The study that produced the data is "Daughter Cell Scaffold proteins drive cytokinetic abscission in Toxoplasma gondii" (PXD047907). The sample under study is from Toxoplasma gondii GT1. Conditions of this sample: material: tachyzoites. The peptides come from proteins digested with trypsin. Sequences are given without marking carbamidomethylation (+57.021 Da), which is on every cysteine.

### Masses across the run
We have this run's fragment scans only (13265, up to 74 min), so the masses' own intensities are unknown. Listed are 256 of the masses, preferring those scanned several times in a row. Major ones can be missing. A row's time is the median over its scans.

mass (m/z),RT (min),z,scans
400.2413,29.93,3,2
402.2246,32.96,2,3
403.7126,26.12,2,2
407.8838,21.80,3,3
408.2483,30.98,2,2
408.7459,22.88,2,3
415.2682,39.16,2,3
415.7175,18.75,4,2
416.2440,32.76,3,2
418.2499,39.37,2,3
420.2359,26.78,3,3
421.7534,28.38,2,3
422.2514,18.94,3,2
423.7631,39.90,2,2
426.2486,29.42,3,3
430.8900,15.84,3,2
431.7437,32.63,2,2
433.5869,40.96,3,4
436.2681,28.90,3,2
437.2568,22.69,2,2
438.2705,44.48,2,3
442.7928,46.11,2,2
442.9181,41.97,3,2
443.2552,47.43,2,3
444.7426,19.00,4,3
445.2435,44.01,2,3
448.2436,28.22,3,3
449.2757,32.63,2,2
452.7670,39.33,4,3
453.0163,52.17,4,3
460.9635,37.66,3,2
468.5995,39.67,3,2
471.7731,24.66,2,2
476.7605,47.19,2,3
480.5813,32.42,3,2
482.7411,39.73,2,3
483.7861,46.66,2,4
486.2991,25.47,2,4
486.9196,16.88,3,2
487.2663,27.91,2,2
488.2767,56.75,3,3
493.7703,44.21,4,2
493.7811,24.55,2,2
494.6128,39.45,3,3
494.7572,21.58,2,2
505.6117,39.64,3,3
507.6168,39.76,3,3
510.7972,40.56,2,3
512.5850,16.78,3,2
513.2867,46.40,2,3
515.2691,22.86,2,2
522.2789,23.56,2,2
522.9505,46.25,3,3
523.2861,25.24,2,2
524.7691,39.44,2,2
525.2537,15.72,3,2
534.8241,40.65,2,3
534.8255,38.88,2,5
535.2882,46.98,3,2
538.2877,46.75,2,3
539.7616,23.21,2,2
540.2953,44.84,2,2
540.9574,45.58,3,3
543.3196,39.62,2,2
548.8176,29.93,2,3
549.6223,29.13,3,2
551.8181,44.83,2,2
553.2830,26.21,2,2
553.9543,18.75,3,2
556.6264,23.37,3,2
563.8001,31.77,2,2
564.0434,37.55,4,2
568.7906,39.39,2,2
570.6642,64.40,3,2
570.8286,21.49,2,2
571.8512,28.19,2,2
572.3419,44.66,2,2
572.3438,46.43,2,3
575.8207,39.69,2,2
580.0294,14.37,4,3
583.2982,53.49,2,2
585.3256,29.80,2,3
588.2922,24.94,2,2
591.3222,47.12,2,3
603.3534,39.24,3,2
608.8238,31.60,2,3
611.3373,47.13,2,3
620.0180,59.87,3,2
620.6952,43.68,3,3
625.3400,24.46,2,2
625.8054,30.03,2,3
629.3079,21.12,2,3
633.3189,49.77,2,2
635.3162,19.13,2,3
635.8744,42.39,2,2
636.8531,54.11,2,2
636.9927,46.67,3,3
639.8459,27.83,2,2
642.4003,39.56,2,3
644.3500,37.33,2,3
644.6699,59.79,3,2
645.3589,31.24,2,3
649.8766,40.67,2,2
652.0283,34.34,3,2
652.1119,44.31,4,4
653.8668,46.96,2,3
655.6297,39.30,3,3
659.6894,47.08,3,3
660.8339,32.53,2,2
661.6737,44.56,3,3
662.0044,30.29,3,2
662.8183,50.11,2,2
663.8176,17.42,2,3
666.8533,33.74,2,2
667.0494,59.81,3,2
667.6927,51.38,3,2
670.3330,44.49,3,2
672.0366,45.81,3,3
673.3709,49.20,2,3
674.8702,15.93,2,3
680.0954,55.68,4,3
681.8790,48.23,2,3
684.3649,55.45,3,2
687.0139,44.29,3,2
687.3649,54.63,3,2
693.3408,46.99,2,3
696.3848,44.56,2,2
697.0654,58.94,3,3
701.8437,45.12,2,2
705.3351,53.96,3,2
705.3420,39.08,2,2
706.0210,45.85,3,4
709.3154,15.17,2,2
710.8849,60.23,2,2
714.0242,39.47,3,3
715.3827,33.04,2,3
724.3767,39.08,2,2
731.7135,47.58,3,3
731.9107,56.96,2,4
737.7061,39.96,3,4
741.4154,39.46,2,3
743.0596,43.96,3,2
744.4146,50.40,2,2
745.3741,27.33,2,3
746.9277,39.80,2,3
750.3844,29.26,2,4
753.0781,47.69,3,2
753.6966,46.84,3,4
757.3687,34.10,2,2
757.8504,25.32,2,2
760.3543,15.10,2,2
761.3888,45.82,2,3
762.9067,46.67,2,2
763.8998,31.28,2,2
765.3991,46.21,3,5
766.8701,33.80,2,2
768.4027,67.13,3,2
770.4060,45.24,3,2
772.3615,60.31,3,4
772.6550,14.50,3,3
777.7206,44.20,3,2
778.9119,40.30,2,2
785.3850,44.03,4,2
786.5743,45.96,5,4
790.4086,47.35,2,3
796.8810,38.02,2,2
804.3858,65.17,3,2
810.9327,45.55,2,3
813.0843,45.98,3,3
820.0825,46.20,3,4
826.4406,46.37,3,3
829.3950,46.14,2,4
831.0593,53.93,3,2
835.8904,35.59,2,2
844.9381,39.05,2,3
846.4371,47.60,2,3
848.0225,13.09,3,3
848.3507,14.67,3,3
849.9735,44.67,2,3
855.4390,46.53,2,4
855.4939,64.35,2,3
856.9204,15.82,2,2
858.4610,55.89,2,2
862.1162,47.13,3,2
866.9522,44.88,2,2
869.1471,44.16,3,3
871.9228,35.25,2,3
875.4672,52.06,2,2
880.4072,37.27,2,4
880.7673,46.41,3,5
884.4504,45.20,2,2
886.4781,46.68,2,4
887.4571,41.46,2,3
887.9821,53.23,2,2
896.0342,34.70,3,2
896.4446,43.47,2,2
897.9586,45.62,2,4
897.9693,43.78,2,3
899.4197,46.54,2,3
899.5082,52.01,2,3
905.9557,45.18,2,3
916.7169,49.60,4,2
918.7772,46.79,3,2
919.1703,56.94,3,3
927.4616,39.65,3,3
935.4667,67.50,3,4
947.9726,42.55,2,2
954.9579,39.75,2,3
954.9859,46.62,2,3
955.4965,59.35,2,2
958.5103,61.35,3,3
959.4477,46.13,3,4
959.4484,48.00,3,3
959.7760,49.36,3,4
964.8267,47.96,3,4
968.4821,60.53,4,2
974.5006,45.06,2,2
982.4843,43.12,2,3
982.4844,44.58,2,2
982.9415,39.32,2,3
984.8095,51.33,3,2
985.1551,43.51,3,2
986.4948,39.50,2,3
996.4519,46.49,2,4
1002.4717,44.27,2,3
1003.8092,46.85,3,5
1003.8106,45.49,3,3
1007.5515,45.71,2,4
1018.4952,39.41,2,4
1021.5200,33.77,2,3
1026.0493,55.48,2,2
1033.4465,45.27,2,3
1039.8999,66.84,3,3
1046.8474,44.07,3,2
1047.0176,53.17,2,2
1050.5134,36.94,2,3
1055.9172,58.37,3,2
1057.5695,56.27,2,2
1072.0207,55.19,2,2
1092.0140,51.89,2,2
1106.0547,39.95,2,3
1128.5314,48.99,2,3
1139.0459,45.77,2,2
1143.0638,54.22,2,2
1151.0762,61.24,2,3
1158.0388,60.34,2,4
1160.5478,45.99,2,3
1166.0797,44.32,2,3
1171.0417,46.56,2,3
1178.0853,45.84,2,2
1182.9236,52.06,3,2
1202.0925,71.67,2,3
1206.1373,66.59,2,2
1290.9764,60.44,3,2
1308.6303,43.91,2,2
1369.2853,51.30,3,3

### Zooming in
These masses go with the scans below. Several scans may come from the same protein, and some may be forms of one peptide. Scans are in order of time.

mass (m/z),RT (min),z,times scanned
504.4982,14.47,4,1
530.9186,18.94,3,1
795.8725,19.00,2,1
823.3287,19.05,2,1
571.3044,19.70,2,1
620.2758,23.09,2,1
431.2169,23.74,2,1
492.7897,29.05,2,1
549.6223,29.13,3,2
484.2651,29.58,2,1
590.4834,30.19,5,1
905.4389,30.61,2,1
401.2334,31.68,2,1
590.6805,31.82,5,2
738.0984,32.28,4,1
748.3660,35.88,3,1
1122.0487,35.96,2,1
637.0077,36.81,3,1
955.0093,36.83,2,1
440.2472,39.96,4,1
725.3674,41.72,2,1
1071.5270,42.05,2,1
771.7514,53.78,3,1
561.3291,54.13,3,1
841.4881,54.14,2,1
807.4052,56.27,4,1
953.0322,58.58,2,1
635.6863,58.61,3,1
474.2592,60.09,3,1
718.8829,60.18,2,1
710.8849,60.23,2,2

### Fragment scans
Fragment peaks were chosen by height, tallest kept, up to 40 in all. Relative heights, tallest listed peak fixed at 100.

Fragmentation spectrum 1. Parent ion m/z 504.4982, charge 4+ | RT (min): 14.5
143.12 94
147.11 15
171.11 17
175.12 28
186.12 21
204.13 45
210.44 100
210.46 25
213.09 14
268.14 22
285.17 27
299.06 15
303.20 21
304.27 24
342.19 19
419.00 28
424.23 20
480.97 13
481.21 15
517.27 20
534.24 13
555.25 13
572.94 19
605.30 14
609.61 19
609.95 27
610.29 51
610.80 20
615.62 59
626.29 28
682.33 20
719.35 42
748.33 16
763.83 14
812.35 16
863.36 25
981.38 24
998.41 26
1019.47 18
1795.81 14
Matched peaks: 143.12: a2; 147.11: y1; 171.11: b2; 186.12: y2-H2O; 204.13: y2; 303.20: y3; 424.23: y8^2; 572.94: y16^3; 610.29: y12^2; 615.62: y17^3; 719.35: y7
Assignment: AVQRPEDGEGEKGETEVGK (99%)

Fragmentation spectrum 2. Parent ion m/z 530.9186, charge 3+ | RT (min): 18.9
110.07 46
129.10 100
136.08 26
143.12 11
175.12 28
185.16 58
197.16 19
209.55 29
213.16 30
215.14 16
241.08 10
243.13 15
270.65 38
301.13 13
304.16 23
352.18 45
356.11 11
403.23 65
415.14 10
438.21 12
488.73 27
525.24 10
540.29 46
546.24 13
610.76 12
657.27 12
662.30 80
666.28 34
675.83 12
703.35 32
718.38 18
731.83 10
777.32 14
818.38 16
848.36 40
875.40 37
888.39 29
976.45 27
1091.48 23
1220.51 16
Matched peaks: 110.07: H immonium; 136.08: Y immonium; 175.12: y1; 215.14: int IE-CO; 243.13: int IE; 270.65: y4^2; 301.13: int YH; 304.16: y2; 352.18: y5^2; 403.23: y3; 438.21: y7^2; 488.73: y8^2; 525.24: precursor-NH3^3; 540.29: y4; 546.24: y9^2; 610.76: y10^2; 666.28: y11-H2O^2; 703.35: y5; 731.83: y12^2; 818.38: y6; 875.40: y7; 888.39: b8; 976.45: y8; 1091.48: y9; 1220.51: y10
Assignment: KIEEDTGDYHVER (99%)

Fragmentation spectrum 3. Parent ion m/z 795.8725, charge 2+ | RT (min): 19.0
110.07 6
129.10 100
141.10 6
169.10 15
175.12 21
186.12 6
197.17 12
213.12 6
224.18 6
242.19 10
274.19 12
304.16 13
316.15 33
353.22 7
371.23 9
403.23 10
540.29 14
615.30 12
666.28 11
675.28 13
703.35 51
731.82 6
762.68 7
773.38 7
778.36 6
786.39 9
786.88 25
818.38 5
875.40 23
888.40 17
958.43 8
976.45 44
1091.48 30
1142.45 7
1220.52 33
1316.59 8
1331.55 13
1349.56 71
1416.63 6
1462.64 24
Same neutral mass as scan 2, at another charge and at about the same time. Recurring here: that scan's y4, y5, y6, y7, y8, y9, y10 and y12^2.
Matched peaks: 110.07: H immonium; 175.12: y1; 224.18: b2-H2O; 242.19: b2; 304.16: y2; 353.22: b3-H2O; 371.23: b3; 403.23: y3; 540.29: y4; 615.30: b5; 666.28: y11-H2O^2; 675.28: y11^2; 703.35: y5; 731.82: y12^2; 786.88: precursor-H2O^2; 818.38: y6; 875.40: y7; 888.40: b8; 958.43: y8-H2O; 976.45: y8; 1091.48: y9; 1220.52: y10; 1331.55: y11-H2O; 1349.56: y11; 1416.63: b12; 1462.64: y12
Assignment: KIEEDTGDYHVER (99%)

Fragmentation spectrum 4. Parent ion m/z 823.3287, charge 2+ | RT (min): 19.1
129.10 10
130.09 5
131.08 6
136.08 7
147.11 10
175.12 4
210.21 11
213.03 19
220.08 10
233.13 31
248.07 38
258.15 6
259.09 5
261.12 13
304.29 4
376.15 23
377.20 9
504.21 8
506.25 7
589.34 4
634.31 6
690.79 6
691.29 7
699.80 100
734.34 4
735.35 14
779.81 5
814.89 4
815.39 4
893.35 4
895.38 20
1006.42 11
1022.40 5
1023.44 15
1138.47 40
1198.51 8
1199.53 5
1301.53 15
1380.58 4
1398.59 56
Matched peaks: 129.10: y1-H2O; 130.09: y1-NH3; 136.08: Y immonium; 147.11: y1; 220.08: a2; 233.13: int PY-CO; 248.07: b2; 258.15: y2-H2O; 261.12: int PY; 376.15: int PYD; 377.20: y3; 504.21: int PYDQ; 506.25: y4; 634.31: y5; 690.79: y11-H2O^2; 691.29: y11-NH3^2; 699.80: y11^2; 735.35: y6; 779.81: y12^2; 895.38: y7; 1006.42: y8-NH3; 1023.44: y8; 1138.47: y9; 1301.53: y10; 1380.58: y11-H2O; 1398.59: y11
Assignment: SCPYDQCTQETEK (99%)

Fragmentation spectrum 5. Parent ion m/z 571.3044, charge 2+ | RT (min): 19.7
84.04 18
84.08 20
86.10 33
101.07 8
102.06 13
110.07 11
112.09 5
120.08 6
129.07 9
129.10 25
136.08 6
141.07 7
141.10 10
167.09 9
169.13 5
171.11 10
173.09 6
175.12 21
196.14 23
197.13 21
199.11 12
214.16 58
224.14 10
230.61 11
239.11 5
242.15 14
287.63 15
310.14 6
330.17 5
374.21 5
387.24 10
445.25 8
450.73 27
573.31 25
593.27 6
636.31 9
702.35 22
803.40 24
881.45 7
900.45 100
Matched peaks: 84.04: E-H2O immonium; 86.10: L/I immonium; 101.07: a1; 102.06: E immonium; 112.09: R-NH3 immonium; 129.07: int GA; 171.11: int PT-CO; 175.12: y1; 199.11: int PT; 214.16: a2; 224.14: b2-H2O; 242.15: b2; 374.21: y4; 445.25: y5; 450.73: y10^2; 573.31: y7; 702.35: y8; 803.40: y9; 900.45: y10
Assignment: QIPTEGAAGAAR (99%)

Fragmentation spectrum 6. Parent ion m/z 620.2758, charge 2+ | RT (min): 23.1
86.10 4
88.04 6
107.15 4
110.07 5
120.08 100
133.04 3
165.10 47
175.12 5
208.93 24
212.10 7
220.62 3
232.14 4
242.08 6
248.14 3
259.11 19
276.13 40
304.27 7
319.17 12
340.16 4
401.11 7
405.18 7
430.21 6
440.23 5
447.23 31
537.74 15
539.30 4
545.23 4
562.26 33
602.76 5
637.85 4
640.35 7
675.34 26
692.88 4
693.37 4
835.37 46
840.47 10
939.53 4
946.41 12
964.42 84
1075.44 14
Matched peaks: 86.10: L/I immonium; 88.04: D immonium; 120.08: F immonium; 133.04: C(cam) immonium; 175.12: y1; 232.14: y2; 248.14: a2; 259.11: b2-NH3; 276.13: b2; 319.17: y3; 405.18: b3; 430.21: y4-NH3; 447.23: y4; 537.74: y9-H2O^2; 545.23: y5-NH3; 562.26: y5; 675.34: y6; 835.37: y7; 946.41: y8-H2O; 964.42: y8; 1075.44: y9-NH3
Assignment: FQECIDQSGR (99%)

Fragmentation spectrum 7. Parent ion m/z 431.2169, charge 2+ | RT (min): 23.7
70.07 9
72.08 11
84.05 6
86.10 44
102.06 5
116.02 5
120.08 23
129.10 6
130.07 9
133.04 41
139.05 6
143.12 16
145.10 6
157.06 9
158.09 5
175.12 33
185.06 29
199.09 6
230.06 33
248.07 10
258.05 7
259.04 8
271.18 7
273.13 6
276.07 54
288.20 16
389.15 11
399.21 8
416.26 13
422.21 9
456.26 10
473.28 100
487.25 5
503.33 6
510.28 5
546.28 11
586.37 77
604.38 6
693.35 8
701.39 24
Matched peaks: 84.05: Q-NH3 immonium; 86.10: L/I immonium; 133.04: a1; 158.09: y1-NH3; 175.12: y1; 248.07: a2; 258.05: b2-H2O; 271.18: y2-NH3; 276.07: b2; 288.20: y2; 389.15: b3; 422.21: precursor-H2O^2; 456.26: y4-NH3; 473.28: y4; 586.37: y5; 701.39: y6
Assignment: CDLGQLR (99%)

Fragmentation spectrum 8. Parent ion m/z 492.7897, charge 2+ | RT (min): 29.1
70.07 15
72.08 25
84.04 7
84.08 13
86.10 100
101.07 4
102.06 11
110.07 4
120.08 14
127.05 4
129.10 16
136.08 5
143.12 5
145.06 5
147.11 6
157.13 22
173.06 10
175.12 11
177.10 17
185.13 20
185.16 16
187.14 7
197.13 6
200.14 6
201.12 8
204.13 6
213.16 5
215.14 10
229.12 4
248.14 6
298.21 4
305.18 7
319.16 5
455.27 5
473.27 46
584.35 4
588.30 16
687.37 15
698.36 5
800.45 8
Matched peaks: 70.07: P immonium; 72.08: V immonium; 84.08: K-NH3 immonium; 86.10: L/I immonium; 129.10: y1-H2O; 147.11: y1; 157.13: a2; 185.13: b2; 185.16: int IV-CO; 204.13: y2; 213.16: int IV; 298.21: b3; 305.18: y3; 473.27: y5; 588.30: y6; 687.37: y7; 800.45: y8
Assignment: LAIVDPATGK (99%)

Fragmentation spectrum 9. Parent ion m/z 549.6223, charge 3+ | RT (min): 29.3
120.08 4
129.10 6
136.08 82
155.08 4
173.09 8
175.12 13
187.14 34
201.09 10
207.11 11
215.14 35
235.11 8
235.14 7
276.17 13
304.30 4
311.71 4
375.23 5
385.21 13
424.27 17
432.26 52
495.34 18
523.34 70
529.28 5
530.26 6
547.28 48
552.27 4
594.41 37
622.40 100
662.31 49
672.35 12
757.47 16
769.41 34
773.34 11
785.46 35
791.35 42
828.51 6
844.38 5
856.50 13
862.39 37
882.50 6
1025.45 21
Matched peaks: none
Assignment: no reliable match

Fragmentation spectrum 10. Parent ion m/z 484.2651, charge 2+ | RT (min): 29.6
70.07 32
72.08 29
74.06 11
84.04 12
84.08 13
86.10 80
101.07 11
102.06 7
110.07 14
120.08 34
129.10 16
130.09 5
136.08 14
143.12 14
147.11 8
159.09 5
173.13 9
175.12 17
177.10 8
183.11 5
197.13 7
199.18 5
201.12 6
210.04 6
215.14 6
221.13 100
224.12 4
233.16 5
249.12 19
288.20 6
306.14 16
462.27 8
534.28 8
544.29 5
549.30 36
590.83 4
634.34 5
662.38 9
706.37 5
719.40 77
Matched peaks: 72.08: V immonium; 74.06: a1; 86.10: L/I immonium; 120.08: F immonium; 173.13: int LS-CO; 175.12: y1; 183.11: int LS-H2O; 201.12: int LS; 221.13: a2; 249.12: b2; 306.14: b3; 462.27: y4; 549.30: y5; 662.38: y6; 706.37: b7; 719.40: y7
Assignment: TFGLSTVSR (99%)

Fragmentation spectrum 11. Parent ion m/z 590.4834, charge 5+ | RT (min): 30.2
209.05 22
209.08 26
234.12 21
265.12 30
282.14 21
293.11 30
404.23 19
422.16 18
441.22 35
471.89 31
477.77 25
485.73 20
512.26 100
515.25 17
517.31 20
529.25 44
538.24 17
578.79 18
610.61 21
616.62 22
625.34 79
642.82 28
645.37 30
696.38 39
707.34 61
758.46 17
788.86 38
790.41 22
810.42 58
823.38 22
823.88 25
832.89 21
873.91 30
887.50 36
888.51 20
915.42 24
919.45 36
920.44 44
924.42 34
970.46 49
Matched peaks: 265.12: int EY-CO; 282.14: b5^2; 293.11: int EY; 441.22: y3; 471.89: b13^3; 485.73: y8^2; 512.26: y4; 529.25: b10^2; 578.79: b11^2; 625.34: y5; 642.82: b12^2; 696.38: y6; 707.34: b13^2; 788.86: b14^2; 810.42: y7; 823.38: b15-H2O^2; 823.88: b15-NH3^2; 832.89: y14^2; 873.91: b16-H2O^2; 920.44: b9; 924.42: b17-H2O^2; 970.46: y8
Assignment: HRGPDSNGVHVQEYSTTLCNALAHER (99%)

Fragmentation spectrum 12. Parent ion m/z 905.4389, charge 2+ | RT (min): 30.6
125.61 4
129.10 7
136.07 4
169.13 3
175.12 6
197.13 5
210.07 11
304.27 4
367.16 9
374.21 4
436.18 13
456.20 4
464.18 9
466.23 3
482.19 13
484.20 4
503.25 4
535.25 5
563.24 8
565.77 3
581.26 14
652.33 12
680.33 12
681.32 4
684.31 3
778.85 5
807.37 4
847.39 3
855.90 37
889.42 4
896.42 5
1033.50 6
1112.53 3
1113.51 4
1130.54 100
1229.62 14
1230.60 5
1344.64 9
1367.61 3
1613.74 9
Matched peaks: 169.13: a2; 175.12: y1; 197.13: b2; 367.16: int PGPD; 374.21: y3; 466.23: b5; 482.19: int PGPDD; 503.25: y4; 563.24: b6-H2O; 565.77: y11^2; 581.26: b6; 652.33: a7; 680.33: b7; 778.85: y15^2; 807.37: y16^2; 847.39: y17-NH3^2; 855.90: y17^2; 889.42: y8; 896.42: precursor-H2O^2; 1033.50: y10; 1112.53: y11-H2O; 1113.51: y11-NH3; 1130.54: y11; 1229.62: y12; 1344.64: y13; 1613.74: y16
Assignment: VPGPDDVPGSGTVEEAQR (99%)

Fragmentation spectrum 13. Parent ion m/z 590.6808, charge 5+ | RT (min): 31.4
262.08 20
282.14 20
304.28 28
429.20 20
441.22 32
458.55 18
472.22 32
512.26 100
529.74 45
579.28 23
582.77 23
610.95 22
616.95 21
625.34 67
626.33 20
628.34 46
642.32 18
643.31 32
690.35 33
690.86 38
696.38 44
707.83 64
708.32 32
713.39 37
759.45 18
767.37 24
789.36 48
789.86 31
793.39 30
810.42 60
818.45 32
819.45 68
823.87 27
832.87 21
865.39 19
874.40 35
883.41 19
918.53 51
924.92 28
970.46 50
Against scan 11, this peptide measures about 0.99 Da heavier. The peaks in common include scan 11's b5^2, y3, y4, y5, y6, y7 and y8. Shifted by that mass, divided by the ion's charge: scan 11's b10^2 to 529.74, b11^2 to 579.28, b12^2 to 643.31, b13^2 to 707.83, b13^3 to 472.22.
Matched peaks: 282.14: b5^2; 429.20: b12^3; 441.22: y3; 472.22: b13^3; 512.26: y4; 529.74: b10^2; 579.28: b11^2; 625.34: y5; 643.31: b12^2; 696.38: y6; 707.83: b13^2; 767.37: y20^3; 789.36: b14^2; 793.39: y7-NH3; 810.42: y7; 823.87: b15-H2O^2; 832.87: b15^2; 874.40: b16-H2O^2; 883.41: b16^2; 924.92: b17-H2O^2; 970.46: y8
Assignment: HRGPDSN[Deamidated]GVHVQEYSTTLCNALAHER (90%)

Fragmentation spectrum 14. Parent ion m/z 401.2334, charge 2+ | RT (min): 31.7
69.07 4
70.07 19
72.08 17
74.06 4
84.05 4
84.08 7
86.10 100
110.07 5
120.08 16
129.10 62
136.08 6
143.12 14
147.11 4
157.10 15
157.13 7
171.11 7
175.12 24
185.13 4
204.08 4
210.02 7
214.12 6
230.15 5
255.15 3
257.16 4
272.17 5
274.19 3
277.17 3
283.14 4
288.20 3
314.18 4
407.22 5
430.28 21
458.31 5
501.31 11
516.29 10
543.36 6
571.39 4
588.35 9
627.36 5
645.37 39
Matched peaks: 86.10: L/I immonium; 175.12: y1; 214.12: int AAA; 283.14: b4-H2O; 288.20: y2; 430.28: y4; 501.31: y5
Assignment: SAAAAAALR (95%)

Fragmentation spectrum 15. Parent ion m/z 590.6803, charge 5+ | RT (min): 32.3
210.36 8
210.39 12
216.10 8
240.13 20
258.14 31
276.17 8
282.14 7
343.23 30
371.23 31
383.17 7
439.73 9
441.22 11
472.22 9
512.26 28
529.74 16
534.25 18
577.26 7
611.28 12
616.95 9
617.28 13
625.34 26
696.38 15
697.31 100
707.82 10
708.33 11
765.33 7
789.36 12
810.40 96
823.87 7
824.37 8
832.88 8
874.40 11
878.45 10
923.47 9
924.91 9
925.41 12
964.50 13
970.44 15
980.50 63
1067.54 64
Same precursor as scan 13. The peaks in common include scan 13's b13^3, b14^2, b15^2, y3, y4, y5, y6 and y8.
Matched peaks: 282.14: b5^2; 383.17: b7^2; 441.22: y3; 472.22: b13^3; 512.26: y4; 529.74: b10^2; 625.34: y5; 696.38: y6; 707.82: b13^2; 708.33: b13^2 13C; 765.33: b7; 789.36: b14^2; 823.87: b15-H2O^2; 824.37: b15-NH3^2; 832.88: b15^2; 874.40: b16-H2O^2; 924.91: b17-H2O^2; 925.41: b17-NH3^2; 970.44: y8
Assignment: HRGPDSN[Deamidated]GVHVQEYSTTLCNALAHER (85%)

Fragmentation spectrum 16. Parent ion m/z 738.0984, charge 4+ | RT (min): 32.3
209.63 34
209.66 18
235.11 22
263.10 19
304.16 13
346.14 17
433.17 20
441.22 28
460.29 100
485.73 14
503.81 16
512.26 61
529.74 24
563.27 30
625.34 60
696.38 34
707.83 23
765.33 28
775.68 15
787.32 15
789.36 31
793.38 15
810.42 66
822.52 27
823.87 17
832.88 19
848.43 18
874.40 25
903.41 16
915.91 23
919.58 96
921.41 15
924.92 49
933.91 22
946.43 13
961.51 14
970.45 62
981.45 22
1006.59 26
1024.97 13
The same neutral mass as scan 15, in a different charge state and at about the same time. Recurring here: scan 15's b13^2, b14^2, b15^2, y3, y4, y5, y6 and y8.
Matched peaks: 304.16: y2; 441.22: y3; 485.73: y8^2; 512.26: y4; 529.74: b10^2; 563.27: b5; 625.34: y5; 696.38: y6; 707.83: b13^2; 765.33: b7; 775.68: b21^3; 789.36: b14^2; 810.42: y7; 823.87: b15-H2O^2; 832.88: b15^2; 874.40: b16-H2O^2; 903.41: b9-H2O; 921.41: b9; 924.92: b17-H2O^2; 933.91: b17^2; 970.45: y8
Assignment: HRGPDSN[Deamidated]GVHVQEYSTTLCNALAHER (95%)

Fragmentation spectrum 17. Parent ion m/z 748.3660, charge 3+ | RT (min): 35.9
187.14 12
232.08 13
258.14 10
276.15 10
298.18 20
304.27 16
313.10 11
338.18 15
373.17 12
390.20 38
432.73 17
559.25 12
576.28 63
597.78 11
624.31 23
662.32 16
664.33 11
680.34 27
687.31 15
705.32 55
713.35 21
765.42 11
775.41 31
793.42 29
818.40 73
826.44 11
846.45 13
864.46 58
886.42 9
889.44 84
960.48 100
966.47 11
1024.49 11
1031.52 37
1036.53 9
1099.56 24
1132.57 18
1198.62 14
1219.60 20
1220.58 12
Matched peaks: 232.08: int AC; 258.14: y2-H2O; 276.15: y2; 298.18: int PSI; 338.18: b3; 373.17: y3-NH3; 390.20: y3; 432.73: b9^2; 559.25: y4-NH3; 576.28: y4; 597.78: b12-H2O^2; 662.32: b7-H2O; 680.34: b7; 687.31: y5-H2O; 705.32: y5; 713.35: b15^2; 765.42: a8; 775.41: b8-H2O; 793.42: b8; 818.40: y6; 846.45: b9-H2O; 864.46: b9; 889.44: y7; 960.48: y8; 1024.49: b10; 1031.52: y9; 1132.57: y10; 1219.60: y11
Assignment: TVHTGPSIACSTAAALEWNEK (99%)

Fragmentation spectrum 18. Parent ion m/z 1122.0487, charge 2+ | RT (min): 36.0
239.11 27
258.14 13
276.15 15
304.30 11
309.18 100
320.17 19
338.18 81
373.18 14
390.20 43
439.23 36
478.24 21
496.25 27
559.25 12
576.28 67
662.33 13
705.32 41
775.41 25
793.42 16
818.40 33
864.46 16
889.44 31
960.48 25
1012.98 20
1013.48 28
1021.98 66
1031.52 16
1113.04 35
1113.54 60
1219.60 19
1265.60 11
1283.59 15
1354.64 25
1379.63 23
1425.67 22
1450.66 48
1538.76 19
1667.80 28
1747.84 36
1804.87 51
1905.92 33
The same neutral mass as scan 17, at another charge and at about the same time. Recurring here: scan 17's y3, y4, y5, y6, y7, y8, y9 and y11.
Matched peaks: 239.11: int HT; 258.14: y2-H2O; 276.15: y2; 320.17: b3-H2O; 338.18: b3; 373.18: y3-NH3; 390.20: y3; 439.23: b4; 478.24: b5-H2O; 496.25: b5; 559.25: y4-NH3; 576.28: y4; 662.33: b7-H2O; 705.32: y5; 775.41: b8-H2O; 793.42: b8; 818.40: y6; 864.46: b9; 889.44: y7; 960.48: y8; 1012.98: y19-H2O^2; 1013.48: y19-NH3^2; 1021.98: y19^2; 1031.52: y9; 1113.04: precursor-H2O^2; 1113.54: precursor-NH3^2; 1219.60: y11; 1265.60: b13-H2O; 1283.59: b13; 1354.64: b14; 1379.63: y12; 1425.67: b15; 1450.66: y13; 1538.76: b16; 1667.80: b17; 1747.84: y16; 1804.87: y17; 1905.92: y18
Assignment: TVHTGPSIACSTAAALEWNEK (99%)

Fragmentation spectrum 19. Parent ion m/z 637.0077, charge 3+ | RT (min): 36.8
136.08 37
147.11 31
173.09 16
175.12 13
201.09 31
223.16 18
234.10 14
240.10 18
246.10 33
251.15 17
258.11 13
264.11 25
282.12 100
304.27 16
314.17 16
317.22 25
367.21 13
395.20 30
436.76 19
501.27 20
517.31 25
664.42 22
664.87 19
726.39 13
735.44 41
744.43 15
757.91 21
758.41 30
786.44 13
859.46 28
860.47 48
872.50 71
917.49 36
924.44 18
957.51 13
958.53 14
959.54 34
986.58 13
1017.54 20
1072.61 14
Matched peaks: 147.11: y1; 223.16: int HI-CO; 251.15: int HI; 264.11: b3-H2O; 282.12: b3; 317.22: y3; 367.21: a4; 395.20: b4; 436.76: y8^2; 664.87: y12^2; 735.44: y7; 757.91: y13^2; 758.41: y13^2 13C; 872.50: y8; 917.49: y16-H2O^2; 924.44: b8
Assignment: GSHIWTNQIHAFSIGLK (99%)

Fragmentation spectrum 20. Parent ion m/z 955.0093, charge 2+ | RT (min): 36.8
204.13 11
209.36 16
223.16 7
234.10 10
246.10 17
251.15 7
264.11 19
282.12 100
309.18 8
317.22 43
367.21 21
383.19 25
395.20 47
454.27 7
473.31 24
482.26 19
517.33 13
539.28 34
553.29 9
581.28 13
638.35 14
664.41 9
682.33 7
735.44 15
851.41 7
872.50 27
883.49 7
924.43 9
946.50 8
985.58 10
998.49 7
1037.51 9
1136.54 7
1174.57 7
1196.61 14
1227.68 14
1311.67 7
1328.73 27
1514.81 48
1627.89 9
The same neutral mass as scan 19, in a different charge state and at about the same time. The peaks in common include that scan's b3, b4, b8, y3, y7 and y8.
Matched peaks: 223.16: int HI-CO; 251.15: int HI; 264.11: b3-H2O; 282.12: b3; 317.22: y3; 367.21: a4; 395.20: b4; 517.33: y5; 553.29: a5; 581.28: b5; 682.33: b6; 735.44: y7; 872.50: y8; 924.43: b8; 946.50: precursor-NH3^2; 985.58: y9; 1037.51: b9; 1174.57: b10; 1227.68: y11; 1328.73: y12; 1514.81: y13; 1627.89: y14
Assignment: GSHIWTNQIHAFSIGLK (99%)

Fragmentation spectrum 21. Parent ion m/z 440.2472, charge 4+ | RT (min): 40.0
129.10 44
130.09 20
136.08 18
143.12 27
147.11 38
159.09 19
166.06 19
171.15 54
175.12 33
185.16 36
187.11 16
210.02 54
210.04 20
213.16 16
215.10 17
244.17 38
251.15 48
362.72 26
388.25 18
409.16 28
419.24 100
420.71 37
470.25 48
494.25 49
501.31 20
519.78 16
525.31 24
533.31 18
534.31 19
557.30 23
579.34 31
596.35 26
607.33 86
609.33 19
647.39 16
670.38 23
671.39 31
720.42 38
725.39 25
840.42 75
Matched peaks: 129.10: y1-H2O; 130.09: y1-NH3; 147.11: y1; 159.09: W immonium; 185.16: int LV-CO; 187.11: int VD-CO; 213.16: int LV; 215.10: int VD; 251.15: b2; 388.25: y3; 420.71: y7^2; 470.25: y8^2; 494.25: b4; 519.78: y9^2; 525.31: y4; 579.34: a5; 596.35: y5; 607.33: b5; 720.42: b6; 725.39: y6; 840.42: y7
Assignment: IHWGLLVVDEAHQLK (99%)

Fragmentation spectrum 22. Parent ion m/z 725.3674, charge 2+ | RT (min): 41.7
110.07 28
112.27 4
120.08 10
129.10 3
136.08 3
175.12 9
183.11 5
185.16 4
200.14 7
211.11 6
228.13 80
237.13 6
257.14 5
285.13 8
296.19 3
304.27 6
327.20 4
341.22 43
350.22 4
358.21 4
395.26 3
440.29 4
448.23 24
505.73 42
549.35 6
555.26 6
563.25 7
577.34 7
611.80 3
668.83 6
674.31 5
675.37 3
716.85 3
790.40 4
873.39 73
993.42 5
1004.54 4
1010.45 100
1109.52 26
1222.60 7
Matched peaks: 110.07: H immonium; 120.08: F immonium; 136.08: Y immonium; 175.12: y1; 200.14: a2; 211.11: b2-NH3; 228.13: b2; 237.13: int VH; 257.14: int HF-CO; 285.13: int HF; 327.20: int NLV; 341.22: b3; 350.22: int LVH; 440.29: b4; 448.23: y3; 505.73: y7^2; 549.35: a5; 555.26: y8^2; 563.25: y4; 577.34: b5; 611.80: y9^2; 668.83: y10^2; 716.85: precursor-NH3^2; 873.39: y6; 993.42: y7-NH3; 1010.45: y7; 1109.52: y8; 1222.60: y9
Assignment: LNLVHFYDCLR (99%)

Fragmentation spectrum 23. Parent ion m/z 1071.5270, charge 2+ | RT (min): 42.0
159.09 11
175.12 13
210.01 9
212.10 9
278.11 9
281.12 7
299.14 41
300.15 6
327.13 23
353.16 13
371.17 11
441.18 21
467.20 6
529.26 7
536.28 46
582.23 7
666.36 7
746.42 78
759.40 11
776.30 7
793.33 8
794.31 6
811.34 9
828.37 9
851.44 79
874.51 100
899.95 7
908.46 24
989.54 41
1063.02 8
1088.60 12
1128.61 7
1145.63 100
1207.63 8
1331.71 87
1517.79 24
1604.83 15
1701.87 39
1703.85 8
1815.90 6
Matched peaks: 159.09: W immonium; 175.12: y1; 212.10: int NP; 278.11: int YN; 299.14: a2; 327.13: b2; 353.16: int PSW-H2O; 371.17: int PSW; 441.18: b3; 529.26: int WWGV; 536.28: y4; 666.36: y11^2; 746.42: y6; 759.40: y12^2; 793.33: b6-H2O; 794.31: b6-NH3; 811.34: b6; 851.44: y14^2; 874.51: y7; 899.95: y15-NH3^2; 908.46: y15^2; 989.54: y8; 1063.02: precursor-NH3^2; 1088.60: y9; 1128.61: y10-NH3; 1145.63: y10; 1331.71: y11; 1517.79: y12; 1604.83: y13; 1701.87: y14
Assignment: YYNPSWWGVDKPLPTYR (99%)

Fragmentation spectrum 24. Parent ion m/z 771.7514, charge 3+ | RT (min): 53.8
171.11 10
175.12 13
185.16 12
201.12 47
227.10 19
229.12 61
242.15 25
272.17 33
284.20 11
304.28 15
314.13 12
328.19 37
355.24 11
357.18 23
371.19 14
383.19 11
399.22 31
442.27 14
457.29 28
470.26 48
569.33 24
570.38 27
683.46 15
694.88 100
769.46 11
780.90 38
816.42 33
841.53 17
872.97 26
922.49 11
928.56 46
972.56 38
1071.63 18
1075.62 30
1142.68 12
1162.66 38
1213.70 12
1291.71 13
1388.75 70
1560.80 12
Matched peaks: 171.11: int VA; 175.12: y1; 201.12: a2; 227.10: int PE; 229.12: b2; 242.15: int VAA; 272.17: y2; 284.20: int LVA; 314.13: int PES; 328.19: b3; 355.24: int LVAA; 357.18: int IAGD; 399.22: b4; 442.27: a5; 457.29: y4; 470.26: b5; 569.33: b6; 570.38: y5; 683.46: y6; 694.88: y13^2; 780.90: y15^2; 816.42: y16^2; 841.53: y8; 872.97: y17^2; 922.49: y18^2; 928.56: y9; 1075.62: y10; 1162.66: y11; 1291.71: y12; 1388.75: y13; 1560.80: y15
Assignment: DLVAAVIAGDPESFSSAILGKPR (99%)

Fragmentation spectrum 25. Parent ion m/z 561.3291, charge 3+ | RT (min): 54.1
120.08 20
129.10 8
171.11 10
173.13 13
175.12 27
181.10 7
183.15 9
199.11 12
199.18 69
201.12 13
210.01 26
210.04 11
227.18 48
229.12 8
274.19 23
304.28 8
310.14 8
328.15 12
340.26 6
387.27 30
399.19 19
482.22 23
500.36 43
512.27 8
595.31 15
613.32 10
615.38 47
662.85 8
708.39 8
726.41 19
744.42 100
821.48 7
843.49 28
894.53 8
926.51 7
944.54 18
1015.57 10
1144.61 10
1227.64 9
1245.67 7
Matched peaks: 171.11: int PT-CO; 173.13: int TV-CO; 175.12: y1; 181.10: int PT-H2O; 199.11: int PT; 199.18: a2; 201.12: int TV; 227.18: b2; 229.12: int VE; 274.19: y2; 310.14: int PTE-H2O; 328.15: int PTE; 340.26: b3; 387.27: y3; 399.19: int PTEA; 500.36: y4; 615.38: y5; 662.85: y12-H2O^2; 726.41: y6-H2O; 744.42: y6; 821.48: b8-H2O; 843.49: y7; 944.54: y8; 1015.57: y9; 1144.61: y10; 1245.67: y11
Assignment: LILPTEATVEDLLVR (99%)

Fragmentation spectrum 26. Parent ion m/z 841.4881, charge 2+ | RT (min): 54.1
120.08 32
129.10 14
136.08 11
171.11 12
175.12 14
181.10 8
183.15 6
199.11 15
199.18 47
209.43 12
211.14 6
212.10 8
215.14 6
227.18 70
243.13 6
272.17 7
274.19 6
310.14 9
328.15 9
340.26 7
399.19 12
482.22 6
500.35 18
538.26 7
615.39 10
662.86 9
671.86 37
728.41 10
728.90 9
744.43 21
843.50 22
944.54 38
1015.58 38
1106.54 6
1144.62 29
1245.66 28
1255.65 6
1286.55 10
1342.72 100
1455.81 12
The same neutral mass as scan 25, at another charge and at about the same time. Shared peaks include scan 25's y4, y5, y6, y7, y8, y9, y10 and y11.
Matched peaks: 171.11: int PT-CO; 175.12: y1; 181.10: int PT-H2O; 183.15: int LP-CO; 199.11: int PT; 199.18: a2; 211.14: int LP; 227.18: b2; 274.19: y2; 310.14: int PTE-H2O; 328.15: int PTE; 340.26: b3; 399.19: int PTEA; 500.35: y4; 615.39: y5; 662.86: y12-H2O^2; 671.86: y12^2; 728.41: y13^2; 744.43: y6; 843.50: y7; 944.54: y8; 1015.58: y9; 1144.62: y10; 1245.66: y11; 1342.72: y12; 1455.81: y13
Assignment: LILPTEATVEDLLVR (99%)

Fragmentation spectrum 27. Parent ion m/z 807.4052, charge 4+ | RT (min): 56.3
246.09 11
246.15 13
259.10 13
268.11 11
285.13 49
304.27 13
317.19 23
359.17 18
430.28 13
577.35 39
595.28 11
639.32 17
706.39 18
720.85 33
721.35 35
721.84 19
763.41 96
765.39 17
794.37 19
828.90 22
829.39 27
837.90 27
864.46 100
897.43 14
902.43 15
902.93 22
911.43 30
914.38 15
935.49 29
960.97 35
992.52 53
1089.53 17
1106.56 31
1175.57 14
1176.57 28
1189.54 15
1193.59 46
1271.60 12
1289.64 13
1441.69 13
Matched peaks: 246.15: y2; 259.10: int SNG; 285.13: b2; 317.19: y3; 430.28: y4; 577.35: y5; 639.32: b6; 706.39: y6; 720.85: b13^2; 721.35: b13^2 13C; 763.41: y7; 828.90: b15-H2O^2; 829.39: b15-NH3^2; 837.90: b15^2; 864.46: y8; 902.43: b16-H2O^2; 902.93: b16-NH3^2; 911.43: b16^2; 914.38: b8; 935.49: y9; 960.97: b17^2; 992.52: y10; 1089.53: y11-NH3; 1106.56: y11; 1175.57: y12-H2O; 1176.57: y12-NH3; 1193.59: y12; 1289.64: y13-NH3
Assignment: FHGPSICDKLDGIFSFVISNGATGEFIAAR (99%)

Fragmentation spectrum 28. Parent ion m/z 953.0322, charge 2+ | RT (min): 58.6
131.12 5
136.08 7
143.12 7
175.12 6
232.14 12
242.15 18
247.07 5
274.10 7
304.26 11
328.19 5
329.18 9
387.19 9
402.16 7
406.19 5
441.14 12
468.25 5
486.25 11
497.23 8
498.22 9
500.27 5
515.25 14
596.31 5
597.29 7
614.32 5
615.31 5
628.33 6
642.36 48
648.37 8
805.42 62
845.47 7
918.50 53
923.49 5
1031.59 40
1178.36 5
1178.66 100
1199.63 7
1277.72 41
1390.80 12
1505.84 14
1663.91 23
Matched peaks: 136.08: Y immonium; 175.12: y1; 232.14: y2; 242.15: b2; 274.10: int SAD; 328.19: int DLV; 329.18: b3; 387.19: int SADL; 402.16: int QSAD; 468.25: int PIAEG; 497.23: b5-H2O; 498.22: b5-NH3; 515.25: b5; 628.33: b6; 642.36: y6; 805.42: y7; 918.50: y8; 1031.59: y9; 1178.66: y10; 1277.72: y11; 1390.80: y12; 1505.84: y13; 1663.91: y15
Assignment: IQSADLVFLLYPIAEGR (99%)

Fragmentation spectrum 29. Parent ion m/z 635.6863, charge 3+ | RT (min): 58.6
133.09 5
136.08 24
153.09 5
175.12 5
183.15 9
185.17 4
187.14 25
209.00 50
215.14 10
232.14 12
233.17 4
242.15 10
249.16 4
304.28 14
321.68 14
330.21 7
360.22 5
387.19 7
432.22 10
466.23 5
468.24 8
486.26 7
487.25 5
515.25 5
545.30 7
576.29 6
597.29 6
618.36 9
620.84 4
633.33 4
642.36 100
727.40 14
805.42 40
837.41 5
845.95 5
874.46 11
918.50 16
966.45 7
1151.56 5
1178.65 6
Same neutral mass as scan 28, in a different charge state and at about the same time. The peaks in common include scan 28's b2, b5, y1, y2, y6, y7, y8 and y10.
Matched peaks: 136.08: Y immonium; 175.12: y1; 232.14: y2; 242.15: b2; 321.68: y6^2; 360.22: int LVF; 387.19: int SADL; 432.22: y4; 487.25: a5; 515.25: b5; 545.30: y5; 642.36: y6; 727.40: b7; 805.42: y7; 874.46: b8; 918.50: y8; 1178.65: y10
Assignment: IQSADLVFLLYPIAEGR (99%)

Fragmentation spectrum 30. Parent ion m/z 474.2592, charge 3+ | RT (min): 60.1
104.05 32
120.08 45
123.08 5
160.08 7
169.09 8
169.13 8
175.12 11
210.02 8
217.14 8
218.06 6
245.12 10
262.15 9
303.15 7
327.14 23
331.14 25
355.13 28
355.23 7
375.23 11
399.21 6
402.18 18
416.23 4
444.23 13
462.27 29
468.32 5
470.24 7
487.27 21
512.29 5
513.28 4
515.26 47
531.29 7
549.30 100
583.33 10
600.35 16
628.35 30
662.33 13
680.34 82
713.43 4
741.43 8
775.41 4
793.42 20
Matched peaks: 104.05: M immonium; 175.12: y1; 218.06: b2; 245.12: y2-NH3; 262.15: y2; 303.15: a3; 331.14: b3; 355.23: int GILA; 375.23: y3; 416.23: a4; 444.23: b4; 462.27: y4; 487.27: a5; 515.26: b5; 531.29: y5-H2O; 549.30: y5; 600.35: a6; 628.35: b6; 662.33: y6-H2O; 680.34: y6; 713.43: a7; 741.43: b7; 775.41: y7-H2O; 793.42: y7
Assignment: CGILAILMSSLSR (99%)

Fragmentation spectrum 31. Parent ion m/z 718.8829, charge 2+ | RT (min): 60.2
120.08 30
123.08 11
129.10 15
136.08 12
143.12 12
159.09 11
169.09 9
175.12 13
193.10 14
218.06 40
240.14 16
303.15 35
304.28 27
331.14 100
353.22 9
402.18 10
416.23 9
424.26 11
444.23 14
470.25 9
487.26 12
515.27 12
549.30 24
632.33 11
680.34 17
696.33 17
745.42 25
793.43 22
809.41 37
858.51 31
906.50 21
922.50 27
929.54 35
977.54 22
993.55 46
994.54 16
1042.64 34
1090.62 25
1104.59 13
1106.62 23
Against scan 30, the neutral mass is about 16.00 Da heavier. Shared peaks include scan 30's b2, b3, b4, b5, y1 and y5. Moved by the same mass: scan 30's y6 to 696.33, y7 to 809.41.
Matched peaks: 175.12: y1; 218.06: b2; 303.15: a3; 331.14: b3; 416.23: a4; 444.23: b4; 515.27: b5; 549.30: y5; 632.33: y6-CH4SO; 696.33: y6; 745.42: y7-CH4SO; 809.41: y7; 858.51: y8-CH4SO; 922.50: y8; 929.54: y9-CH4SO; 993.55: y9; 1106.62: y10
Assignment: CGILAILM[Oxidation]SSLSR (99%)

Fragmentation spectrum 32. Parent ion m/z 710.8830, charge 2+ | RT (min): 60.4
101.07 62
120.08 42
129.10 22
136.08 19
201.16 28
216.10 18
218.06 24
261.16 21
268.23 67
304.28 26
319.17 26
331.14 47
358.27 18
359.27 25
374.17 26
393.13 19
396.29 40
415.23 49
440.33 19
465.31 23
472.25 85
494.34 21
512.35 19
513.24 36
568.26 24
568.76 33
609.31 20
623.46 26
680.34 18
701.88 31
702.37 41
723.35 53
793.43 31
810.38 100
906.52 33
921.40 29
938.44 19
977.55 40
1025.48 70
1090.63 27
Same neutral mass as scan 30, at another charge and at about the same time. The peaks in common include scan 30's b2, b3, y6 and y7.
Matched peaks: 218.06: b2; 331.14: b3; 680.34: y6; 701.88: precursor-H2O^2; 702.37: precursor-NH3^2; 793.43: y7; 906.52: y8; 977.55: y9; 1090.63: y10
Assignment: CGILAILMSSLSR (99%)

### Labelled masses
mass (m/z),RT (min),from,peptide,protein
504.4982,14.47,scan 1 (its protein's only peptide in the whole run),AVQRPEDGEGEKGETEVGK,Trimethylguanosine synthase (S7W2Y1) (rests on one peptide)
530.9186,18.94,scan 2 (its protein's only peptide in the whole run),KIEEDTGDYHVER,Putative multiprotein bridging factor type 1 family transcriptional co-activator (A0A125YYC2) (rests on one peptide)
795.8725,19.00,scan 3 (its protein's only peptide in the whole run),KIEEDTGDYHVER,Putative multiprotein bridging factor type 1 family transcriptional co-activator (A0A125YYC2) (rests on one peptide)
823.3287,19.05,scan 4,SCPYDQCTQETEK,Chromodomain helicase DNA binding protein CHD1/SWI2/SNF2 (S7W7H2)
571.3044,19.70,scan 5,QIPTEGAAGAAR,START-2 domain protein (S7W2M0)
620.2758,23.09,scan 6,FQECIDQSGR,asparagine synthase (glutamine-hydrolyzing) (A0A125YQ67)
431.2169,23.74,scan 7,CDLGQLR,asparagine synthase (glutamine-hydrolyzing) (A0A125YQ67)
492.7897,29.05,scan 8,LAIVDPATGK,asparagine synthase (glutamine-hydrolyzing) (A0A125YQ67)
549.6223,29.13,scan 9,unknown,-
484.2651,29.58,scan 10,TFGLSTVSR,Transmembrane protein (A0A125YSI3)
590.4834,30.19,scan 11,HRGPDSNGVHVQEYSTTLCNALAHER,asparagine synthase (glutamine-hydrolyzing) (A0A125YQ67)
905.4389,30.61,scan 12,VPGPDDVPGSGTVEEAQR,Chromodomain helicase DNA binding protein CHD1/SWI2/SNF2 (S7W7H2)
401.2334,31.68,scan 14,SAAAAAALR,Chromodomain helicase DNA binding protein CHD1/SWI2/SNF2 (S7W7H2)
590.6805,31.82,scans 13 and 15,HRGPDSN[Deamidated]GVHVQEYSTTLCNALAHER,asparagine synthase (glutamine-hydrolyzing) (A0A125YQ67)
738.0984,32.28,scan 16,HRGPDSN[Deamidated]GVHVQEYSTTLCNALAHER,asparagine synthase (glutamine-hydrolyzing) (A0A125YQ67)
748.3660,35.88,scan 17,TVHTGPSIACSTAAALEWNEK,asparagine synthase (glutamine-hydrolyzing) (A0A125YQ67)
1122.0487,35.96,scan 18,TVHTGPSIACSTAAALEWNEK,asparagine synthase (glutamine-hydrolyzing) (A0A125YQ67)
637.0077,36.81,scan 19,GSHIWTNQIHAFSIGLK,asparagine synthase (glutamine-hydrolyzing) (A0A125YQ67)
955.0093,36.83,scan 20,GSHIWTNQIHAFSIGLK,asparagine synthase (glutamine-hydrolyzing) (A0A125YQ67)
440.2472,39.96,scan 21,IHWGLLVVDEAHQLK,Chromodomain helicase DNA binding protein CHD1/SWI2/SNF2 (S7W7H2)
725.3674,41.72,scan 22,LNLVHFYDCLR,asparagine synthase (glutamine-hydrolyzing) (A0A125YQ67)
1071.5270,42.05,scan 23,YYNPSWWGVDKPLPTYR,asparagine synthase (glutamine-hydrolyzing) (A0A125YQ67)
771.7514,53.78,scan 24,DLVAAVIAGDPESFSSAILGKPR,Ubiquitin thioesterase OTU (S7V096)
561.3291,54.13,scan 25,LILPTEATVEDLLVR,Ubiquitin thioesterase OTU (S7V096)
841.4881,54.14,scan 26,LILPTEATVEDLLVR,Ubiquitin thioesterase OTU (S7V096)
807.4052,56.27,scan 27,FHGPSICDKLDGIFSFVISNGATGEFIAAR,asparagine synthase (glutamine-hydrolyzing) (A0A125YQ67)
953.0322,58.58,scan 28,IQSADLVFLLYPIAEGR,START-2 domain protein (S7W2M0)
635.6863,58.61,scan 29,IQSADLVFLLYPIAEGR,START-2 domain protein (S7W2M0)
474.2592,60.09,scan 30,CGILAILMSSLSR,asparagine synthase (glutamine-hydrolyzing) (A0A125YQ67)
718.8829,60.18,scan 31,CGILAILM[Oxidation]SSLSR,asparagine synthase (glutamine-hydrolyzing) (A0A125YQ67)
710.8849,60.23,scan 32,CGILAILMSSLSR,asparagine synthase (glutamine-hydrolyzing) (A0A125YQ67)

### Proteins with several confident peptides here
- Scans 4, 12, 14 and 21: 4 peptides of Chromodomain helicase DNA binding protein CHD1/SWI2/SNF2 (TGGT1_258240, S7W7H2). These scans cover residues 257-274, 518-526, 787-799 and 1092-1106 of its 2495 residues.
- Scans 5, 28 and 29: 2 peptides of START-2 domain protein (TGGT1_252430, S7W2M0). These scans cover residues 142-153 and 654-670 of its 767 residues.
- Scans 6, 7, 8, 11, 13, 15, 16, 17, 18, 19, 20, 22, 23, 27, 30, 31 and 32: 10 peptides of asparagine synthase (glutamine-hydrolyzing) (TGGT1_253430, A0A125YQ67). These scans cover residues 2-14, 48-83, 135-164, 221-244, 291-307, 409-419 and 545-575 of its 588 residues.
- Scans 24, 25 and 26: 2 peptides of Ubiquitin thioesterase OTU (TGGT1_277990, S7V096). These scans cover residues 14-28 and 287-309 of its 506 residues.